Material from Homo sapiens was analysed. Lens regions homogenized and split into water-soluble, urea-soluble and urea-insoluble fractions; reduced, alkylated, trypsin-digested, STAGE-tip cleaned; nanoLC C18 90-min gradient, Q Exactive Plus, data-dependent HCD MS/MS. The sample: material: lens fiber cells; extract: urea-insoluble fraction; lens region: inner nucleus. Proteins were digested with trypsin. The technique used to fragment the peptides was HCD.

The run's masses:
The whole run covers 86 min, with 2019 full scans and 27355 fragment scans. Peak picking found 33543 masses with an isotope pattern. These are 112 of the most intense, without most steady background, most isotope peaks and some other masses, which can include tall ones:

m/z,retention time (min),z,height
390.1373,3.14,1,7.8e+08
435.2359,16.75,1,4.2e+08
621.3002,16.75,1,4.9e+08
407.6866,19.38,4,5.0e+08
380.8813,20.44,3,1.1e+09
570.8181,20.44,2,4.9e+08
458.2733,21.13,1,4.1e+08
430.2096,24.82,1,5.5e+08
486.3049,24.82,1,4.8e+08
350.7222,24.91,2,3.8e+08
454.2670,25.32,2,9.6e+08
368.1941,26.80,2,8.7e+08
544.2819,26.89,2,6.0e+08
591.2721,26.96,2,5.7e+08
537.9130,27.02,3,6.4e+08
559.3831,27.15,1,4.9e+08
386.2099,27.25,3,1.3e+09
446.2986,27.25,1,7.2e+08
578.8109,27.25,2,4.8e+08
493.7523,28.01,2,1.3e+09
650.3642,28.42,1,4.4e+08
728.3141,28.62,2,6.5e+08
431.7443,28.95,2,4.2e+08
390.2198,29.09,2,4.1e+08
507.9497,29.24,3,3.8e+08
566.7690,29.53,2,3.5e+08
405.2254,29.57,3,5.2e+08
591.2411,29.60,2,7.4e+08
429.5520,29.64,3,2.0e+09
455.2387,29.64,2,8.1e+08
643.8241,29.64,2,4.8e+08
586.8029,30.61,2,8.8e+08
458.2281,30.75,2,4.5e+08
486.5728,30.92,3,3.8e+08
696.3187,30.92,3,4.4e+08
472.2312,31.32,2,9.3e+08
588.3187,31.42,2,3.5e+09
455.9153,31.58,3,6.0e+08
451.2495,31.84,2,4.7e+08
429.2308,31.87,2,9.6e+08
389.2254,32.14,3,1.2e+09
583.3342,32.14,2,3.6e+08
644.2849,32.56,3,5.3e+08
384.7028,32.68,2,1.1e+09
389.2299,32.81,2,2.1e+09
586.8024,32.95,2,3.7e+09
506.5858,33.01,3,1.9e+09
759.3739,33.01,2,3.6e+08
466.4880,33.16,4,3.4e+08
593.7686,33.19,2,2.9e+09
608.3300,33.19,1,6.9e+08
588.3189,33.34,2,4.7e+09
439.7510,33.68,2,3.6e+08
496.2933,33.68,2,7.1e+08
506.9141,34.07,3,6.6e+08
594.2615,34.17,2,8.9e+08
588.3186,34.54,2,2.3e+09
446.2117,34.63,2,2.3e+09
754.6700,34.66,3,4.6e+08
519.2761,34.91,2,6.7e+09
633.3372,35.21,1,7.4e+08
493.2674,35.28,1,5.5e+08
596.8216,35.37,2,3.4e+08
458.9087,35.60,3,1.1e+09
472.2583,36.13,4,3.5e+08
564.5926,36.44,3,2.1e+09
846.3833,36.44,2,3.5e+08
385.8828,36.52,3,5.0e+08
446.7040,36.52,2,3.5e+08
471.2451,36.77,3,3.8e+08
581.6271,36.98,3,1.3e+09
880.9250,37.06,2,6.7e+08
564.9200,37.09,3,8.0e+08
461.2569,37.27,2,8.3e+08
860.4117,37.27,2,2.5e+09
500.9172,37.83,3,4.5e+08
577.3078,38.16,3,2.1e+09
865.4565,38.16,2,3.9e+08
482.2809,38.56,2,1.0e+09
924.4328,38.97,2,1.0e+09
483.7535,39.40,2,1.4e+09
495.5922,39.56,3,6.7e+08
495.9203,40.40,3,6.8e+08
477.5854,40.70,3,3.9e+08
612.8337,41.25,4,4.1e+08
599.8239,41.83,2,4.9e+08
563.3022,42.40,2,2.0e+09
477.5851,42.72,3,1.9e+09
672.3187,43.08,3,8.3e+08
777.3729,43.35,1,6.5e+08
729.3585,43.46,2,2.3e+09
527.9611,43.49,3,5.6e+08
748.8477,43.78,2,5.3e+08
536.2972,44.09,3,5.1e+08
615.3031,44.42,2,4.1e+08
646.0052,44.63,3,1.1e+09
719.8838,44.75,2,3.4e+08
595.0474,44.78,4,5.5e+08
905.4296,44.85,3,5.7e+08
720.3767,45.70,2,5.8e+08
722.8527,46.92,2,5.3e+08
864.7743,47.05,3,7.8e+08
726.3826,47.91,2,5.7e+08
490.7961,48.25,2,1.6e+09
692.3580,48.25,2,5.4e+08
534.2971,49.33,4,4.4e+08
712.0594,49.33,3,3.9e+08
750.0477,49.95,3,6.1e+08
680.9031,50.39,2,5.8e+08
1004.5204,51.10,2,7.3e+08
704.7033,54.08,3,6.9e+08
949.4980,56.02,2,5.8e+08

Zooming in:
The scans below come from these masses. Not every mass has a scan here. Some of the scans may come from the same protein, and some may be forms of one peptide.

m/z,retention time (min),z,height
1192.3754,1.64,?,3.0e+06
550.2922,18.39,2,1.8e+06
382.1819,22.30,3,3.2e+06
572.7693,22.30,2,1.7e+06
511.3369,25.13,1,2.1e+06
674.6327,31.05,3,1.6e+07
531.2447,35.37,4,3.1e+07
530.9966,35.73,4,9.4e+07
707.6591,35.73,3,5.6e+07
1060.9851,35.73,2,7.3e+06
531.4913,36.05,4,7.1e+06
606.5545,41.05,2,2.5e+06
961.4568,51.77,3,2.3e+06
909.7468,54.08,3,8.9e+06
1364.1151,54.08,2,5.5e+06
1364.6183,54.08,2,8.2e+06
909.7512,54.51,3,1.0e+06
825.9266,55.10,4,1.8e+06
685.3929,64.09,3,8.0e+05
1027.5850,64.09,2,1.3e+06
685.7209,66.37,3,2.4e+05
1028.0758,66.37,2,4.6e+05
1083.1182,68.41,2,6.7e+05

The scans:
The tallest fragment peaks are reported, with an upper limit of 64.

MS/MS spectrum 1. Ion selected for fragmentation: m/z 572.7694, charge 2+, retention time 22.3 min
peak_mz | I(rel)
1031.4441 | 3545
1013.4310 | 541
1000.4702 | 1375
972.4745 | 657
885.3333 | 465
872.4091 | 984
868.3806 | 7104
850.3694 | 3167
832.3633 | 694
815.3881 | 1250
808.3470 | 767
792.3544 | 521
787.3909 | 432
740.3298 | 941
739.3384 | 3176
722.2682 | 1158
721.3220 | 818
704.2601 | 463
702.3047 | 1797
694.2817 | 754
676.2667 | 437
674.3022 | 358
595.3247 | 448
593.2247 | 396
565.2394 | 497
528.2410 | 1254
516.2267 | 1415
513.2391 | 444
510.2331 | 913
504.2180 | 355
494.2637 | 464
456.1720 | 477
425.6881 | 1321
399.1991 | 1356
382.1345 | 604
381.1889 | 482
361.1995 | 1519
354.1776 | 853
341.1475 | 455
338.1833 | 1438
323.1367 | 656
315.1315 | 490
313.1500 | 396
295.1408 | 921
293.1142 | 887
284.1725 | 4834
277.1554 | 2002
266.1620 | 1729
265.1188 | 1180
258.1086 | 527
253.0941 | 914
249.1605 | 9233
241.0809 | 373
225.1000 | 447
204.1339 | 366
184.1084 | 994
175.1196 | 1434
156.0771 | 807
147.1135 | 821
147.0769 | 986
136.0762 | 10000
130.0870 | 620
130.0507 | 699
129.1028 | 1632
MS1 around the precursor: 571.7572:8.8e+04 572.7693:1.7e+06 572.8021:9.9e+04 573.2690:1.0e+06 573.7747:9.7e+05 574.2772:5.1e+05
Best hit: LYER(cit)EDYR
ID confidence: 0.90
Competing matches: n/a
Peak identities: immonium Y 136.0762, y(1) 175.1196, a(2) 249.1605, int(YE-CO) 265.1188, b(2) 277.1554, int(YE) 293.1142, y(2) 338.1833, y(6)-H2O(2+) 425.6881, y(7)(2+) 516.2267, y(5)-H2O 721.3220, y(5) 739.3384, y(6)-H2O 850.3694, y(6) 868.3806, y(7)-H2O 1013.4310, y(7) 1031.4441

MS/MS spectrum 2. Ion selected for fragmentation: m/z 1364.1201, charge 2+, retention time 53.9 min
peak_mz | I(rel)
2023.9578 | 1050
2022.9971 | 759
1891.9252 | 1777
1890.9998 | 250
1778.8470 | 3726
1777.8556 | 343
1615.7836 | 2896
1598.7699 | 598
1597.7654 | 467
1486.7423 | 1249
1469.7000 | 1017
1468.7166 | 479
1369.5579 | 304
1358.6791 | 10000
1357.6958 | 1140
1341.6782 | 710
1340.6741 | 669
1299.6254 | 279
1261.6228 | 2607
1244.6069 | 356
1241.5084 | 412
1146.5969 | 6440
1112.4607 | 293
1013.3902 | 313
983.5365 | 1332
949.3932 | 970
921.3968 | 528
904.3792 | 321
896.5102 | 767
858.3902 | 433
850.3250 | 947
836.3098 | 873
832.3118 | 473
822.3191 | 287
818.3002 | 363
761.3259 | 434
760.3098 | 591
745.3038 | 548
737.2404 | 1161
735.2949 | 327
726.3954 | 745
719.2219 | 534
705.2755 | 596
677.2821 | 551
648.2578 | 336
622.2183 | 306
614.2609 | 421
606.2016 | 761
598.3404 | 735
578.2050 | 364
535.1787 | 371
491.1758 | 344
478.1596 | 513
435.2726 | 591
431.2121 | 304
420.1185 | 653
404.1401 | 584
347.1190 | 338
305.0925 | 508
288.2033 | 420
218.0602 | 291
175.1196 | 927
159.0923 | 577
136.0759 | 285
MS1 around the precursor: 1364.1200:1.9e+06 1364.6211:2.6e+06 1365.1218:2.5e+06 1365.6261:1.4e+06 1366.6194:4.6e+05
Best hit: VDSGC(cam)WMLYEQPN(deam)YSGLQYFLR
ID confidence: 0.99
Competing matches: n/a
Peak identities: immonium Y 136.0759, immonium W 159.0923, y(1) 175.1196, int(GC(cam)) 218.0602, y(2) 288.2033, int(SGC(cam)) 305.0925, int(C(cam)W) 347.1190, int(GC(cam)W) 404.1401, int(DSGC(cam)) 420.1185, int(WML) 431.2121, y(3) 435.2726, int(C(cam)WM) 478.1596, int(SGC(cam)W) 491.1758, int(GC(cam)WM) 535.1787, y(4) 598.3404, b(6) 705.2755, y(5) 726.3954, b(7)-H2O 818.3002, b(7) 836.3098, y(7) 896.5102, a(8) 921.3968, b(8) 949.3932, y(8) 983.5365, b(9) 1112.4607, y(9) 1146.5969, b(10) 1241.5084, y(10)-NH3 1244.6069, y(10) 1261.6228, y(11)-H2O 1340.6741, y(11)-H2O+i 1341.6782, y(11) 1358.6791, b(11) 1369.5579, y(12)-H2O 1468.7166, y(12)-NH3 1469.7000, y(12) 1486.7423, y(13)-H2O 1597.7654, y(13)-NH3 1598.7699, y(13) 1615.7836, y(14) 1778.8470, y(15) 1891.9252

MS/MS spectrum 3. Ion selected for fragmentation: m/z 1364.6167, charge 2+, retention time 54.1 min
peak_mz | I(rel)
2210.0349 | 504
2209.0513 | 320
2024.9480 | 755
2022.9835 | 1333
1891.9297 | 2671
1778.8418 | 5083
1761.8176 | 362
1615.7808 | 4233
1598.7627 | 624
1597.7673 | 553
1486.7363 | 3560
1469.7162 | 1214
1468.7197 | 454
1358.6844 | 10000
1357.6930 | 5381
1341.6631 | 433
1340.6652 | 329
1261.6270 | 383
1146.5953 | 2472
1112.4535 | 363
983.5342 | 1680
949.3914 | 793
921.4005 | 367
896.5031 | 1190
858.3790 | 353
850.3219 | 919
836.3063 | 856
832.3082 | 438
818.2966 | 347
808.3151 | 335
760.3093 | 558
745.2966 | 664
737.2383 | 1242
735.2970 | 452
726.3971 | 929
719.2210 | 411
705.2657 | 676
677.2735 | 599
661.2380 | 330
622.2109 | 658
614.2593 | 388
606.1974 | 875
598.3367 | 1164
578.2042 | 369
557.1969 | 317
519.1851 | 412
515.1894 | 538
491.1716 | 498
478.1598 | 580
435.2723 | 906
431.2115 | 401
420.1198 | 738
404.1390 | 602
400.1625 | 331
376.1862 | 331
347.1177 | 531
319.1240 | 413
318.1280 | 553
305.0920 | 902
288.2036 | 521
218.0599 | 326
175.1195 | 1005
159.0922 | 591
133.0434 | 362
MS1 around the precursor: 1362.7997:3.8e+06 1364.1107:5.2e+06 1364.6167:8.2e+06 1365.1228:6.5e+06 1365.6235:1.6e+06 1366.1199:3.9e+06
Best hit: VDSGC(cam)WMLYEQPN(deam)YSGLQYFLR as its M+1 isotope
ID confidence: 0.90
Competing matches: n/a
Peak identities: immonium C(cam) 133.0434, immonium W 159.0922, y(1) 175.1195, int(GC(cam)) 218.0599, y(2) 288.2036, int(SGC(cam)) 305.0920, int(WM) 318.1280, int(C(cam)W-CO) 319.1240, int(C(cam)W) 347.1177, int(GC(cam)W) 404.1390, int(DSGC(cam)) 420.1198, int(WML) 431.2115, y(3) 435.2723, int(C(cam)WM) 478.1598, int(SGC(cam)W) 491.1716, b(5) 519.1851, y(4) 598.3367, a(6) 677.2735, b(6) 705.2657, y(5) 726.3971, a(7) 808.3151, b(7)-H2O 818.2966, b(7) 836.3063, y(7) 896.5031, a(8) 921.4005, b(8) 949.3914, y(8) 983.5342, b(9) 1112.4535, y(9) 1146.5953, y(10) 1261.6270, y(11)-H2O 1340.6652, y(11)-NH3 1341.6631, y(11) 1358.6844, y(12)-H2O 1468.7197, y(12)-NH3 1469.7162, y(12) 1486.7363, y(13)-H2O 1597.7673, y(13)-NH3 1598.7627, y(13) 1615.7808, y(14)-NH3 1761.8176, y(14) 1778.8418, y(15) 1891.9297, y(16) 2022.9835, y(17) 2209.0513

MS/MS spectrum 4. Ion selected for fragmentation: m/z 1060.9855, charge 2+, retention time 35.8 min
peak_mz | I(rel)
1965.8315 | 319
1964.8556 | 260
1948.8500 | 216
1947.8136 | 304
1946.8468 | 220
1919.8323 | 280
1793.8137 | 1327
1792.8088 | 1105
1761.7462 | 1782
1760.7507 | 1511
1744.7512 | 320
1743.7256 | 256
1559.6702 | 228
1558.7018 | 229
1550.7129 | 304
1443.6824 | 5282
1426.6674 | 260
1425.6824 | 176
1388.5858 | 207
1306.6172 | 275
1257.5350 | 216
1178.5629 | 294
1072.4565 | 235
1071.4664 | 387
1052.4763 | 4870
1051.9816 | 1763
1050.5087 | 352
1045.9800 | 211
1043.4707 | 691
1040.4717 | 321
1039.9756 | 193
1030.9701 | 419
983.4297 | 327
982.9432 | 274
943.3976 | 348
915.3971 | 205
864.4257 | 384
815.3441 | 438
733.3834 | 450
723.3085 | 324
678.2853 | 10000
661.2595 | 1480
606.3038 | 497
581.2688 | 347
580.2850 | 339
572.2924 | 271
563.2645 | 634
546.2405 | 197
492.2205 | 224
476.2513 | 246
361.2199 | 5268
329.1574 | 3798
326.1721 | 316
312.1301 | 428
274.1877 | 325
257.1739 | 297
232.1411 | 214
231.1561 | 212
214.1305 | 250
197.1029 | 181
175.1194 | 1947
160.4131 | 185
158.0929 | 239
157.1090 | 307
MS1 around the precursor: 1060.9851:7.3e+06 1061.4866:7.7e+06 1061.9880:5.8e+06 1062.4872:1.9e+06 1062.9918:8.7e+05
Best hit: RGDYADHQQWMGLSDSVR
ID confidence: 0.99
Competing matches: n/a
Peak identities: y(1)-H2O 157.1090, y(1)-NH3 158.0929, y(1) 175.1194, b(2)-NH3 197.1029, b(2) 214.1305, y(2) 274.1877, b(3)-NH3 312.1301, b(3) 329.1574, y(3) 361.2199, y(4) 476.2513, b(4) 492.2205, b(5) 563.2645, y(10)-NH3(2+) 581.2688, b(6)-NH3 661.2595, b(6) 678.2853, b(12)(2+) 723.3085, y(7) 733.3834, b(7) 815.3441, y(8) 864.4257, b(16)-H2O(2+) 915.3971, b(8) 943.3976, y(17)(2+) 982.9432, a(9) 1043.4707, y(9) 1050.5087, prec-H2O(2+) 1051.9816, prec-NH3(2+) 1052.4763, b(9) 1071.4664, y(10) 1178.5629, b(10) 1257.5350, y(11) 1306.6172, b(11) 1388.5858, y(12)-H2O 1425.6824, y(12)-NH3 1426.6674, y(12) 1443.6824, b(13) 1558.7018, b(15)-NH3 1743.7256, b(15) 1760.7507, b(15)+i 1761.7462, y(15) 1792.8088, y(15)+i 1793.8137, b(17) 1946.8468, y(17)-NH3 1947.8136, y(17) 1964.8556

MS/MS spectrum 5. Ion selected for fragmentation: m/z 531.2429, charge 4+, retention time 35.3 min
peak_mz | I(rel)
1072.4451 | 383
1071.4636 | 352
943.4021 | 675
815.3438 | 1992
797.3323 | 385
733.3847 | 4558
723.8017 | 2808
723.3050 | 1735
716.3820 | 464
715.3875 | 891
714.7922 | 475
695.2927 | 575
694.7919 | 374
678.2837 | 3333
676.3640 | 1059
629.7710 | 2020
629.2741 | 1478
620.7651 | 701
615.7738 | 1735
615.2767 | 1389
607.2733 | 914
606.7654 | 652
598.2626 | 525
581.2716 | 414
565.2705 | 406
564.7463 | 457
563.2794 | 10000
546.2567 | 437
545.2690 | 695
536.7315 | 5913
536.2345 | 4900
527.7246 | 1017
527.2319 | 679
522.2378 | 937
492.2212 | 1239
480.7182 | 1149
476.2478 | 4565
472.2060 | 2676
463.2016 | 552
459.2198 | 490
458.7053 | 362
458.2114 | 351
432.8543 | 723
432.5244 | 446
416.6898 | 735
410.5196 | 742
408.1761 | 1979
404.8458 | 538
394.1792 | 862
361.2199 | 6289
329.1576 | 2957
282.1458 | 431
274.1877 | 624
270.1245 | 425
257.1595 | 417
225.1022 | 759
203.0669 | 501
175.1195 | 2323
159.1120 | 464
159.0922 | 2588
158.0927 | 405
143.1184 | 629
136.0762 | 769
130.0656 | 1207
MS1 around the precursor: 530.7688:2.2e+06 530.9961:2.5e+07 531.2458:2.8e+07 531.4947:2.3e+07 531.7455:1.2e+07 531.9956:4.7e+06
Best hit: RGDYADHQQ(deam)WMGLSDSVR
ID confidence: 0.45
Competing matches: RGDYADHQQWMGLSDSVR as its M+1 isotope - 0.40
Peak identities (first sequence): immonium Y 136.0762, y(1)-NH3 158.0927, immonium W 159.0922, y(1) 175.1195, int(SD) 203.0669, y(2)-NH3 257.1595, y(2) 274.1877, y(5)(2+) 282.1458, b(3) 329.1576, y(3) 361.2199, b(7)(2+) 408.1761, y(4)-NH3 459.2198, b(8)-H2O(2+) 463.2016, b(8)(2+) 472.2060, y(4) 476.2478, b(4) 492.2212, b(9)-H2O(2+) 527.7246, b(9)(2+) 536.7315, y(5)-H2O 545.2690, y(5)-NH3 546.2567, y(5) 563.2794, y(10)-H2O(2+) 581.2716, b(10)-H2O(2+) 620.7651, b(10)(2+) 629.7710, y(6) 676.3640, b(6) 678.2837, b(11)(2+) 695.2927, b(12)-H2O(2+) 714.7922, b(12)(2+) 723.8017, y(7) 733.3847, b(7)-H2O 797.3323, b(7) 815.3438, b(8) 943.4021, b(9) 1072.4451

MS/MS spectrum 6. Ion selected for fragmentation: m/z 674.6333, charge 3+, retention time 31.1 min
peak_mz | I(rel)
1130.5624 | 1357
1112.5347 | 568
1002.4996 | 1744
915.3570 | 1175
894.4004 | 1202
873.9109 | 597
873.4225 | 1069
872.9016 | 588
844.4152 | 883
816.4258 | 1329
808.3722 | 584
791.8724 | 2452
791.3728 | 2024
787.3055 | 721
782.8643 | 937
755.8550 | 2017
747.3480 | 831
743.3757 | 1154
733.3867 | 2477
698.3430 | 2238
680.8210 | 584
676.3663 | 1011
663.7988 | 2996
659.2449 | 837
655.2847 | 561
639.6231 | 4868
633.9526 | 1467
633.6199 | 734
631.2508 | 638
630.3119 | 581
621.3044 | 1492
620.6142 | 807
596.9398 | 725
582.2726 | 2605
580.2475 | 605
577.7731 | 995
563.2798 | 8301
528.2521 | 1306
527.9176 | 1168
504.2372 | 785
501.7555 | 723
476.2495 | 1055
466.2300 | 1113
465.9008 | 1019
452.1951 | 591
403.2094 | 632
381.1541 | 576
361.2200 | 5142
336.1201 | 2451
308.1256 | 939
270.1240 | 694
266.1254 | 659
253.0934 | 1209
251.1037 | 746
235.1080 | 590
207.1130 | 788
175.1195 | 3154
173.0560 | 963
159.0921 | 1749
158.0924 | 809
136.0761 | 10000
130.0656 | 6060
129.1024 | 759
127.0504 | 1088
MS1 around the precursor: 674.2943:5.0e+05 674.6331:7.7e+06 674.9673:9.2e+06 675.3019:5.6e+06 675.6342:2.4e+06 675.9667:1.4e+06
Compared with scan 4, this peptide measures about 99.08 Da lighter. Shared peaks include that scan's y(1), y(3), y(4) and y(7).
Best hit: GDYADHQQWM(cam)GLSDSVR
ID confidence: 0.75
Competing matches: n/a
Peak identities: immonium Y 136.0761, y(1)-NH3 158.0924, immonium W 159.0921, b(2) 173.0560, y(1) 175.1195, int(YA-CO) 207.1130, int(YA) 235.1080, int(DH) 253.0934, int(HQ) 266.1254, a(3) 308.1256, b(3) 336.1201, y(3) 361.2200, int(DHQ) 381.1541, y(4) 476.2495, y(5) 563.2798, a(6) 631.2508, b(6) 659.2449, y(6) 676.3663, y(7) 733.3867, b(7) 787.3055, y(13)(2+) 808.3722, b(8) 915.3570

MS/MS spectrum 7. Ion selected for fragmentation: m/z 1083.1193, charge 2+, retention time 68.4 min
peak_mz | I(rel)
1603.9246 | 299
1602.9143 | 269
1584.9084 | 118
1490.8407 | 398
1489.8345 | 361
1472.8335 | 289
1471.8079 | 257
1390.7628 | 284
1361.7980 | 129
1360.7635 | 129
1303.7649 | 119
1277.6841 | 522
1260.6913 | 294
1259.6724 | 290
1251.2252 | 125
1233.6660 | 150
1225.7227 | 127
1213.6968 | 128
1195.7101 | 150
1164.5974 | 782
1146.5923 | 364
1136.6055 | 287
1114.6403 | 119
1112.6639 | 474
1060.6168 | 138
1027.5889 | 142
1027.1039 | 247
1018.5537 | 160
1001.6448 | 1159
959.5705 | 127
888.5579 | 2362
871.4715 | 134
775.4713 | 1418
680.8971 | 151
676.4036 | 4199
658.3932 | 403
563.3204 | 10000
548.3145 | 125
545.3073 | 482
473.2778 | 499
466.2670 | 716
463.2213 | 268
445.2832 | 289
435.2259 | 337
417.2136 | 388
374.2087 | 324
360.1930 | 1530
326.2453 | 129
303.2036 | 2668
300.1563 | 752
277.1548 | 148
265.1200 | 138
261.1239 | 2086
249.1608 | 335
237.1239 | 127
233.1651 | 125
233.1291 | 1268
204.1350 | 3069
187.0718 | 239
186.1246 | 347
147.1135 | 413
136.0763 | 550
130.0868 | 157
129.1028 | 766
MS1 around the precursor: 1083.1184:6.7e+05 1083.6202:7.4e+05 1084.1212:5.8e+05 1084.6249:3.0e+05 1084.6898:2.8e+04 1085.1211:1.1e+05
Best hit: KTYIGEIFTQ(-nh3)ILVLPYVGK
ID confidence: 0.70
Competing matches: n/a
Peak identities: y(1)-H2O 129.1028, y(1)-NH3 130.0868, immonium Y 136.0763, y(1) 147.1135, y(2)-H2O 186.1246, int(GE) 187.0718, y(2) 204.1350, int(PY-CO) 233.1291, int(TY-CO) 237.1239, int(YI-CO) 249.1608, int(PY) 261.1239, int(TY) 265.1200, int(YI) 277.1548, int(IGE) 300.1563, y(3) 303.2036, int(ILV) 326.2453, int(PYV) 360.1930, int(LPY) 374.2087, int(PYVG) 417.2136, int(TYIG) 435.2259, int(YIGE) 463.2213, y(4) 466.2670, int(VLPY) 473.2778, b(5)-H2O 545.3073, b(5) 563.3204, y(6) 676.4036, y(12)(2+) 680.8971, y(7) 775.4713, y(8) 888.5579, y(9) 1001.6448, y(10) 1112.6639, a(10) 1136.6055, b(10)-H2O 1146.5923, b(10) 1164.5974, y(11)-H2O 1195.7101, b(11)-H2O 1259.6724, b(11) 1277.6841, b(12) 1390.7628, b(13)-H2O 1471.8079, b(13) 1489.8345, b(13)+i 1490.8407, b(14)-H2O 1584.9084, b(14) 1602.9143, b(14)+i 1603.9246

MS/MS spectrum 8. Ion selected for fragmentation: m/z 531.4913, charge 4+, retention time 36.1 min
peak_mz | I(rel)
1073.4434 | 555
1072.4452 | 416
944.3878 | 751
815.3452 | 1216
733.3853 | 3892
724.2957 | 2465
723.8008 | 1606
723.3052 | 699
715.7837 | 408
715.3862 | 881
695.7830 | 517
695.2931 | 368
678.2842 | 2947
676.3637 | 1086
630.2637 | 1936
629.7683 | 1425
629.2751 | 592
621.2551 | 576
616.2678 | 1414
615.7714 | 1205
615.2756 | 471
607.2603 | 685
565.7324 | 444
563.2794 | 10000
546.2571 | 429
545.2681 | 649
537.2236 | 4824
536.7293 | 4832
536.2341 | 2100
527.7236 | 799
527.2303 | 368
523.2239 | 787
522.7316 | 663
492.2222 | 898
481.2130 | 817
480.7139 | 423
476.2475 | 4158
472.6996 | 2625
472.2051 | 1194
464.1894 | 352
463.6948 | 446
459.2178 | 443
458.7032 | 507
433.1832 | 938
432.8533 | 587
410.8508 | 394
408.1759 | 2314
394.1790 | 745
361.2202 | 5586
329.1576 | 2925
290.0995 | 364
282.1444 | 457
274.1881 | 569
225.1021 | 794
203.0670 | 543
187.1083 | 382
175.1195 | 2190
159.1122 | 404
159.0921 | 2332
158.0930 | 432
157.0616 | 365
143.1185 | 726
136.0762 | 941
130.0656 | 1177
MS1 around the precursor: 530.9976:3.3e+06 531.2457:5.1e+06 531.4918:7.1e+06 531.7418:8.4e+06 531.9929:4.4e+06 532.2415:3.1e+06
Best hit: RGDYADHQ(deam)QWMGLSDSVR as its M+1 isotope
ID confidence: 0.80
Competing matches: RGDYADHQQ(deam)WMGLSDSVR as its M+1 isotope - 0.10
Peak identities (first sequence): immonium Y 136.0762, y(1)-NH3 158.0930, immonium W 159.0921, int(SV-CO) 159.1122, y(1) 175.1195, int(SV) 187.1083, int(SD) 203.0670, y(2) 274.1881, y(5)(2+) 282.1444, int(SDS) 290.0995, b(3) 329.1576, y(3) 361.2202, b(7)(2+) 408.1759, y(4)-NH3 459.2178, b(8)-H2O(2+) 463.6948, b(8)-NH3(2+) 464.1894, b(8)(2+) 472.6996, y(4) 476.2475, b(4) 492.2222, b(9)-H2O(2+) 527.7236, b(9)(2+) 536.7293, y(5)-H2O 545.2681, y(5)-NH3 546.2571, y(5) 563.2794, b(10)-NH3(2+) 621.2551, b(10)(2+) 629.7683, y(6) 676.3637, b(6) 678.2842, b(11)(2+) 695.2931, b(12)(2+) 723.8008, b(12)(2+)+i 724.2957, y(7) 733.3853, b(7) 815.3452, b(8) 944.3878, b(9) 1072.4452, b(9)+i 1073.4434

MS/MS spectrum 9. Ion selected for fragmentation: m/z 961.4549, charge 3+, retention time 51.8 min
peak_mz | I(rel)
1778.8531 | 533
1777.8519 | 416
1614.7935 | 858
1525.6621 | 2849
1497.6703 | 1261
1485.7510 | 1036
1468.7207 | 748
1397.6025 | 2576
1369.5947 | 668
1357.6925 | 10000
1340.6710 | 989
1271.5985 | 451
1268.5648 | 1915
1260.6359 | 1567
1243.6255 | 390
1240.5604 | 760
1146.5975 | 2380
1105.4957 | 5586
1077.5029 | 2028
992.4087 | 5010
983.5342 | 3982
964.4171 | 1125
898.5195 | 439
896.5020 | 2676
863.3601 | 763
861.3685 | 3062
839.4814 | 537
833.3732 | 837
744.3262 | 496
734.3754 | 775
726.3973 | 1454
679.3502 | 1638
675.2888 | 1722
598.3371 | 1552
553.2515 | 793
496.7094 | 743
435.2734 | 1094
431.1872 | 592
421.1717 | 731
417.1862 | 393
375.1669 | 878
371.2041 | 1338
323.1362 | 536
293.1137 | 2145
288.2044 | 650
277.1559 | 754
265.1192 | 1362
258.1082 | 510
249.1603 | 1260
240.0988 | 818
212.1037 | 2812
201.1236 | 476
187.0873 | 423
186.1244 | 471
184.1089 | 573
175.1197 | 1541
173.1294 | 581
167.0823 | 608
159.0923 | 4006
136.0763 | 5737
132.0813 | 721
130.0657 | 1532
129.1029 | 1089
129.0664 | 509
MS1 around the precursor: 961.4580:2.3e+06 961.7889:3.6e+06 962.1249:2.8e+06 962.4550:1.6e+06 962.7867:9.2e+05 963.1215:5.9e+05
Relative to scan 2, the neutral mass is about 155.12 Da heavier. The peaks in common include scan 2's y(1), y(2), y(3), y(4), y(5), y(7), y(8) and y(9).
Best hit: RVDSGC(cam)WMLYEQPNYSGLQYFLR
ID confidence: 0.99
Competing matches: n/a
Peak identities: immonium Y 136.0763, immonium W 159.0923, y(1) 175.1197, int(PN-CO) 184.1089, int(PN) 212.1037, int(EQ-H2O) 240.0988, int(LY-CO) 249.1603, int(EQ) 258.1082, int(YE-CO) 265.1192, int(LY) 277.1559, y(2) 288.2044, int(YE) 293.1137, b(3) 371.2041, int(PNY) 375.1669, int(YEQ) 421.1717, b(7)(2+) 431.1872, y(3) 435.2734, b(8)(2+) 496.7094, b(9)(2+) 553.2515, y(4) 598.3371, b(6) 675.2888, y(11)(2+) 679.3502, y(5) 726.3973, y(12)-H2O(2+) 734.3754, a(7) 833.3732, y(6) 839.4814, b(7) 861.3685, y(7) 896.5020, a(8) 964.4171, y(8) 983.5342, b(8) 992.4087, a(9) 1077.5029, b(9) 1105.4957, y(9) 1146.5975, a(10) 1240.5604, y(10)-NH3 1243.6255, y(10) 1260.6359, b(10) 1268.5648, y(11)-NH3 1340.6710, y(11) 1357.6925, b(11) 1397.6025, y(12)-NH3 1468.7207, y(12) 1485.7510, a(12) 1497.6703, b(12) 1525.6621, y(13) 1614.7935, y(14) 1777.8519, y(14)+i 1778.8531

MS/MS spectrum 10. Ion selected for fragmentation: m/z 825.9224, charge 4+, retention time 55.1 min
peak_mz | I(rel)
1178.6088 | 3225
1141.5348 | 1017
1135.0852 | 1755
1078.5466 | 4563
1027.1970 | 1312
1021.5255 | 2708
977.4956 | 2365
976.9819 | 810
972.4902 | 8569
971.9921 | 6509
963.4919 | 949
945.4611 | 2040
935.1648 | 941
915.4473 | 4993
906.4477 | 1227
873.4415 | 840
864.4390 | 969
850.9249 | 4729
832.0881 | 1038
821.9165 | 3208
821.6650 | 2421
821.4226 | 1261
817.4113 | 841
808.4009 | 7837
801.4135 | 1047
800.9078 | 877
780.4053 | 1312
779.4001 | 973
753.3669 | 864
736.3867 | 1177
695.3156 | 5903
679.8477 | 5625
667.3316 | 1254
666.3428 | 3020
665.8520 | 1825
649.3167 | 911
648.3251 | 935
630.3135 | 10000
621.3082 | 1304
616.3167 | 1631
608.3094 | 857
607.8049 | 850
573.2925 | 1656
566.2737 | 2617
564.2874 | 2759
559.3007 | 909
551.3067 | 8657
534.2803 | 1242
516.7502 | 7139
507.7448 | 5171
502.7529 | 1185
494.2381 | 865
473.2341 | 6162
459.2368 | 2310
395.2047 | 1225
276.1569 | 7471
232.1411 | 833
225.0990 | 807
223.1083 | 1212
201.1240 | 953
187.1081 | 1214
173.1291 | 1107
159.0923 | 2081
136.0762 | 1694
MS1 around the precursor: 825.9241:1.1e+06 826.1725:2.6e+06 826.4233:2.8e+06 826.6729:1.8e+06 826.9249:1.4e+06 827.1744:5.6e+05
Best hit: FRFN(deam)EIHSLNVLEGSWVLYELSN(deam)YRGR
ID confidence: 0.95
Competing matches: n/a
Peak identities: immonium Y 136.0762, immonium W 159.0923, int(SL-CO) 173.1291, int(SL) 201.1240, int(HS) 225.0990, y(2) 232.1411, y(4)(2+) 276.1569, b(7)(2+) 473.2341, b(8)-H2O(2+) 507.7448, b(8)(2+) 516.7502, b(13)(3+) 534.2803, y(4) 551.3067, b(9)-H2O(2+) 564.2874, b(4) 566.2737, b(9)(2+) 573.2925, b(10)-H2O(2+) 621.3082, b(10)(2+) 630.3135, y(16)(3+) 648.3251, b(11)(2+) 679.8477, b(5) 695.3156, b(12)(2+) 736.3867, y(6) 753.3669, a(6) 780.4053, b(13)(2+) 800.9078, b(13)(2+)+i 801.4135, b(6) 808.4009, prec-H2O(4+) 821.4226, prec-NH3(4+) 821.6650, prec-NH3(4+)+i 821.9165, y(14)(2+) 850.9249, y(15)-H2O(2+) 906.4477, y(15)(2+) 915.4473, b(7) 945.4611, y(16)(2+) 971.9921, y(16)(2+)+i 972.4902, y(17)(2+) 1021.5255, y(18)(2+) 1078.5466, y(19)(2+) 1135.0852, y(9)-NH3 1141.5348, y(20)(2+) 1178.6088

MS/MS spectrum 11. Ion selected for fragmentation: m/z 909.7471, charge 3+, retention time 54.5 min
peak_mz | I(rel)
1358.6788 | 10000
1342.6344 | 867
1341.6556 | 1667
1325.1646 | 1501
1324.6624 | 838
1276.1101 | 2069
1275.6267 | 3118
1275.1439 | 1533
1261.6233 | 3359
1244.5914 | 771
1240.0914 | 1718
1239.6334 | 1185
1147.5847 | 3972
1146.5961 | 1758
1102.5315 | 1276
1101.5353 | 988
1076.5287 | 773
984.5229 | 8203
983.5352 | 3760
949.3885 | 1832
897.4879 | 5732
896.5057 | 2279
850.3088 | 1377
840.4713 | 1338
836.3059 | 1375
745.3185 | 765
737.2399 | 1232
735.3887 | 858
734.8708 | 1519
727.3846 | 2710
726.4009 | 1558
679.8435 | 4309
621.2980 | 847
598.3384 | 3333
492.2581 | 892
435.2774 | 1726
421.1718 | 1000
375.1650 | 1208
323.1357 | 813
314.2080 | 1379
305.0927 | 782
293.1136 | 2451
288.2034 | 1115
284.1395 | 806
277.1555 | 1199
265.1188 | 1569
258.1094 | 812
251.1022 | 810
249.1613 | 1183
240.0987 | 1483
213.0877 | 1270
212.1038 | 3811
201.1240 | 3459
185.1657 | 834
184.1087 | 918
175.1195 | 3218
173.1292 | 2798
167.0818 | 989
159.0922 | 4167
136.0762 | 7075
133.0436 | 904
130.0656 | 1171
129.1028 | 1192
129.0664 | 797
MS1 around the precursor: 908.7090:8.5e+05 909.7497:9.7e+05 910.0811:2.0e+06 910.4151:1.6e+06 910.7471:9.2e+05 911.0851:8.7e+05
Same neutral mass as scan 2, in a different charge state. A modification may sit on another residue here, which would move the fragments between the two sites. The peaks in common include that scan's b(7), b(8), y(1), y(2), y(3), y(4), y(10) and y(11).
Best hit: VDSGC(cam)WMLYEQPNYSGLQ(deam)YFLR
ID confidence: 0.95
Competing matches: n/a
Peak identities: immonium C(cam) 133.0436, immonium Y 136.0762, immonium W 159.0922, y(1) 175.1195, int(PN-CO) 184.1087, int(PN) 212.1038, int(EQ-H2O) 240.0987, int(LY-CO) 249.1613, int(YS) 251.1022, int(EQ) 258.1094, int(YE-CO) 265.1188, int(LY) 277.1555, y(2) 288.2034, int(YE) 293.1136, int(SGC(cam)) 305.0927, int(PNY) 375.1650, int(YEQ) 421.1718, y(3) 435.2774, y(4) 598.3384, y(11)(2+) 679.8435, y(5) 727.3846, y(12)-H2O(2+) 734.8708, b(7) 836.3059, y(6) 840.4713, y(7) 897.4879, b(8) 949.3885, y(8) 984.5229, y(9) 1147.5847, y(10)-NH3 1244.5914, y(10) 1261.6233, y(11)-NH3 1341.6556, y(11) 1358.6788

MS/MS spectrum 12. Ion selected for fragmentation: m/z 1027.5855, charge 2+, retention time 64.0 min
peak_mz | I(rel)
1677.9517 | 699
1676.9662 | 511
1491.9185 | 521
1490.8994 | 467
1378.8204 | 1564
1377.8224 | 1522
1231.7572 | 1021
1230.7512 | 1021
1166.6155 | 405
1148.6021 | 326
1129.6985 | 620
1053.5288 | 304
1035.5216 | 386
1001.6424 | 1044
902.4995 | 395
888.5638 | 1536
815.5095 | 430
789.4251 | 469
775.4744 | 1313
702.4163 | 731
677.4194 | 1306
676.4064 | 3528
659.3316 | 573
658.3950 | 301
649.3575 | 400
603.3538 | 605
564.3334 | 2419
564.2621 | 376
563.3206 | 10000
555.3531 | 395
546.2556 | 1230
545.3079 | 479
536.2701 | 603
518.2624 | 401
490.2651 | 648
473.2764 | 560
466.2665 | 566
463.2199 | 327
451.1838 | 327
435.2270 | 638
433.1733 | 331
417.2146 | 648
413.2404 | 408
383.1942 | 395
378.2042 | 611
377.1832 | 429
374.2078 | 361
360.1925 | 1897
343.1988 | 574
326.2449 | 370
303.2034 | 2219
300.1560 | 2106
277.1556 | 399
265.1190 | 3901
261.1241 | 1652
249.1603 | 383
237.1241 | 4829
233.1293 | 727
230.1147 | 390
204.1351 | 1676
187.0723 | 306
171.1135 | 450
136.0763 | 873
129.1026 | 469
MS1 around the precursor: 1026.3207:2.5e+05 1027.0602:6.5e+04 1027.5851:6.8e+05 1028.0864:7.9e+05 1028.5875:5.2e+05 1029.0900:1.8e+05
Best hit: TYIGEIFTQILVLPYVGK
ID confidence: 0.99
Competing matches: n/a
Peak identities: y(1)-H2O 129.1026, immonium Y 136.0763, int(IG) 171.1135, int(GE) 187.0723, y(2) 204.1351, int(TQ) 230.1147, int(PY-CO) 233.1293, a(2) 237.1241, int(YI-CO) 249.1603, int(PY) 261.1241, b(2) 265.1190, int(YI) 277.1556, int(IGE) 300.1560, y(3) 303.2034, int(ILV) 326.2449, int(TQI) 343.1988, b(3)-H2O 360.1925, int(LPY) 374.2078, int(FTQ) 377.1832, b(3) 378.2042, int(IGEI) 413.2404, b(4)-H2O 417.2146, b(4) 435.2270, int(YIGE) 463.2199, y(4) 466.2665, int(VLPY) 473.2764, int(IFTQ) 490.2651, b(5)-H2O 546.2556, y(5) 563.3206, y(6) 676.4064, y(7) 775.4744, y(8) 888.5638, y(9) 1001.6424, b(9)-H2O 1035.5216, b(9) 1053.5288, y(10) 1129.6985, b(10)-H2O 1148.6021, b(10) 1166.6155, y(11) 1230.7512, y(11)+i 1231.7572, y(12) 1377.8224, y(12)+i 1378.8204, y(13) 1490.8994, y(15) 1676.9662

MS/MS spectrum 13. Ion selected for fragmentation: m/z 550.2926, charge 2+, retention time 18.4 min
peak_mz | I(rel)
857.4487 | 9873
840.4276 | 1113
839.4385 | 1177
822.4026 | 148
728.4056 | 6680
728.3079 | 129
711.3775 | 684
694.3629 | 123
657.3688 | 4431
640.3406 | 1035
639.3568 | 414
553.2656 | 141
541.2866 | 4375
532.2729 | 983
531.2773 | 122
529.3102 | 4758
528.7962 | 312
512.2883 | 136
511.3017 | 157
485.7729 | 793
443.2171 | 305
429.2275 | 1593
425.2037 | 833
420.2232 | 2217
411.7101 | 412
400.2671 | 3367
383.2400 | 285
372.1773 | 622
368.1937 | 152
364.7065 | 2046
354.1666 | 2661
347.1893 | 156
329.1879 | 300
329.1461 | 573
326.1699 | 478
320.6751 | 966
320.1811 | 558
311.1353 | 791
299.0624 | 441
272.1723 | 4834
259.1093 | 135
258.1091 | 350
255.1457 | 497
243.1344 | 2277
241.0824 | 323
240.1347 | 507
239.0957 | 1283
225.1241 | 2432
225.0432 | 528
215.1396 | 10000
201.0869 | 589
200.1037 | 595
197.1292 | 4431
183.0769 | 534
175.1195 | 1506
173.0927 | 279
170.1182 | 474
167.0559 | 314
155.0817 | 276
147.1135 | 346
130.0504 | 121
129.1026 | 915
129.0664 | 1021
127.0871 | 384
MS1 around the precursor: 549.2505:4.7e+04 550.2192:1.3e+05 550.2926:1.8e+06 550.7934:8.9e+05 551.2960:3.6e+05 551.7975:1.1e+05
Best hit: Q(deam)IEAQEKPR
ID confidence: 0.99
Competing matches: n/a
Peak identities: int(EA-CO) 173.0927, y(1) 175.1195, int(EA-H2O) 183.0769, int(AQ) 200.1037, int(EA) 201.0869, a(2) 215.1396, b(2)-H2O 225.1241, b(2) 243.1344, y(2)-NH3 255.1457, int(QE) 258.1091, y(2) 272.1723, int(EAQ-H2O) 311.1353, y(5)-H2O(2+) 320.1811, y(5)-NH3(2+) 320.6751, int(EAQ) 329.1461, y(5)(2+) 329.1879, b(3)-H2O 354.1666, y(6)(2+) 364.7065, b(3) 372.1773, y(3)-NH3 383.2400, y(3) 400.2671, y(7)-H2O(2+) 420.2232, b(4)-H2O 425.2037, y(7)(2+) 429.2275, b(4) 443.2171, y(8)(2+) 485.7729, y(4)-H2O 511.3017, y(4)-NH3 512.2883, y(4) 529.3102, prec-H2O(2+) 541.2866, b(5)-H2O 553.2656, y(5)-H2O 639.3568, y(5)-NH3 640.3406, y(5) 657.3688, y(6)-NH3 711.3775, y(6) 728.4056, y(7)-H2O 839.4385, y(7)-NH3 840.4276, y(7) 857.4487

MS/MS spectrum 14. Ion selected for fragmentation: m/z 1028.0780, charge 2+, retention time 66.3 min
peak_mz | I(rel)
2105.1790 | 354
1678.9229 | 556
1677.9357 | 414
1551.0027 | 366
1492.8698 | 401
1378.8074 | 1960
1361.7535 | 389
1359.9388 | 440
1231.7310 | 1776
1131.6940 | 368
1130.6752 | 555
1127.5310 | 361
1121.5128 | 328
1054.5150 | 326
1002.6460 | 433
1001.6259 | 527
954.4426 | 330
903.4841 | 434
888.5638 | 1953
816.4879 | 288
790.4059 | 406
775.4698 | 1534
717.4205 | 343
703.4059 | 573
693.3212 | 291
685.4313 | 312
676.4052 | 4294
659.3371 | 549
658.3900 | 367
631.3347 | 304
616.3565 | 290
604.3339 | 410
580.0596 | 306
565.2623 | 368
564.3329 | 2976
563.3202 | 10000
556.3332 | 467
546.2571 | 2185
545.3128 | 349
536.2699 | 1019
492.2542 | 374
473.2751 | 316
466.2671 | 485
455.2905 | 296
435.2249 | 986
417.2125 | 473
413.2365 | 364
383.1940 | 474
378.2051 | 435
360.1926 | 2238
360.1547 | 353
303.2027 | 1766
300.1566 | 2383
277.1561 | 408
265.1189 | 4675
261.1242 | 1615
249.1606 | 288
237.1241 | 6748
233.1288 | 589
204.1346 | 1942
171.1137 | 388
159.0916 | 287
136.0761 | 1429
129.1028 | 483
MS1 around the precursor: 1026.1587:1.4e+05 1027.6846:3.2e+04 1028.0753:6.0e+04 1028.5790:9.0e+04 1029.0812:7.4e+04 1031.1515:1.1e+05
Compared with scan 12, the neutral mass is about 0.99 Da heavier. Shared peaks include that scan's y(2), y(3), y(4), y(5), y(6), y(7), y(8) and y(9). Shifted by that mass: that scan's b(9) to 1054.5150, y(10) to 1130.6752, y(11) to 1231.7310, y(12) to 1378.8074, y(15) to 1677.9357.
Best hit: TYIGEIFTQ(deam)ILVLPYVGK
ID confidence: 0.99
Competing matches: n/a
Peak identities: y(1)-H2O 129.1028, immonium Y 136.0761, int(IG) 171.1137, y(2) 204.1346, int(PY-CO) 233.1288, a(2) 237.1241, int(YI-CO) 249.1606, int(PY) 261.1242, b(2) 265.1189, int(YI) 277.1561, int(IGE) 300.1566, y(3) 303.2027, b(3)-H2O 360.1926, b(3) 378.2051, b(4)-H2O 417.2125, b(4) 435.2249, int(Q(deam)ILV) 455.2905, y(4) 466.2671, int(VLPY) 473.2751, b(5)-H2O 546.2571, y(5) 563.3202, b(6)-H2O 659.3371, y(6) 676.4052, y(7) 775.4698, y(8) 888.5638, y(9) 1001.6259, b(9) 1054.5150, y(10) 1130.6752, y(11) 1231.7310, b(12)-H2O 1361.7535, y(12) 1378.8074, y(15) 1677.9357

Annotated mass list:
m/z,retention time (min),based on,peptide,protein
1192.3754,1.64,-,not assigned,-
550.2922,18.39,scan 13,Q(deam)IEAQEKPR,SPTBN1
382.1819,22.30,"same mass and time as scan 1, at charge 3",LYER(cit)EDYR,CRYGD
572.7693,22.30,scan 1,LYER(cit)EDYR,CRYGD
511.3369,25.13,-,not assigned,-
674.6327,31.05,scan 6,GDYADHQQWM(cam)GLSDSVR (uncertain),"CRYGD, if the peptide is right"
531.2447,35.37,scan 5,RGDYADHQQ(deam)WMGLSDSVR (uncertain),CRYGD
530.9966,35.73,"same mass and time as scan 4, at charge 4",RGDYADHQQWMGLSDSVR,CRYGD
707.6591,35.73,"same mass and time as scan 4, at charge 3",RGDYADHQQWMGLSDSVR,CRYGD
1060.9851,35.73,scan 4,RGDYADHQQWMGLSDSVR,CRYGD
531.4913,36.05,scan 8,RGDYADHQ(deam)QWMGLSDSVR as its M+1 isotope (uncertain),CRYGD
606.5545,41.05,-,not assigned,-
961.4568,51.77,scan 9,RVDSGC(cam)WMLYEQPNYSGLQYFLR,CRYGD
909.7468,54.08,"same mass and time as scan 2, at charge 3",VDSGC(cam)WMLYEQPN(deam)YSGLQYFLR,CRYGD
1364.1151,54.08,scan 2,VDSGC(cam)WMLYEQPN(deam)YSGLQYFLR,CRYGD
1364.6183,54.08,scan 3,VDSGC(cam)WMLYEQPN(deam)YSGLQYFLR as its M+1 isotope,CRYGD
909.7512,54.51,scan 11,VDSGC(cam)WMLYEQPNYSGLQ(deam)YFLR,CRYGD
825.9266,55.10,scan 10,FRFN(deam)EIHSLNVLEGSWVLYELSN(deam)YRGR,CRYGD
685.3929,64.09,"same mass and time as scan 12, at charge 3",TYIGEIFTQILVLPYVGK,SERPINB6
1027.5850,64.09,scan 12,TYIGEIFTQILVLPYVGK,SERPINB6
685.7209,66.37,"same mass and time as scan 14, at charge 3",TYIGEIFTQ(deam)ILVLPYVGK,SERPINB6
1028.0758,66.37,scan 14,TYIGEIFTQ(deam)ILVLPYVGK,SERPINB6
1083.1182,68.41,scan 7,KTYIGEIFTQ(-nh3)ILVLPYVGK (uncertain),"SERPINB6, if the peptide is right"

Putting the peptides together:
- Scans 1, 2, 3, 4, 5, 8, 9, 10 and 11: 5 peptides of Gamma-crystallin D (CRYGD, P07320). These scans cover residues 37-77, 92-99 and 116-142 of its 174 residues. Scan 6 may belong here too.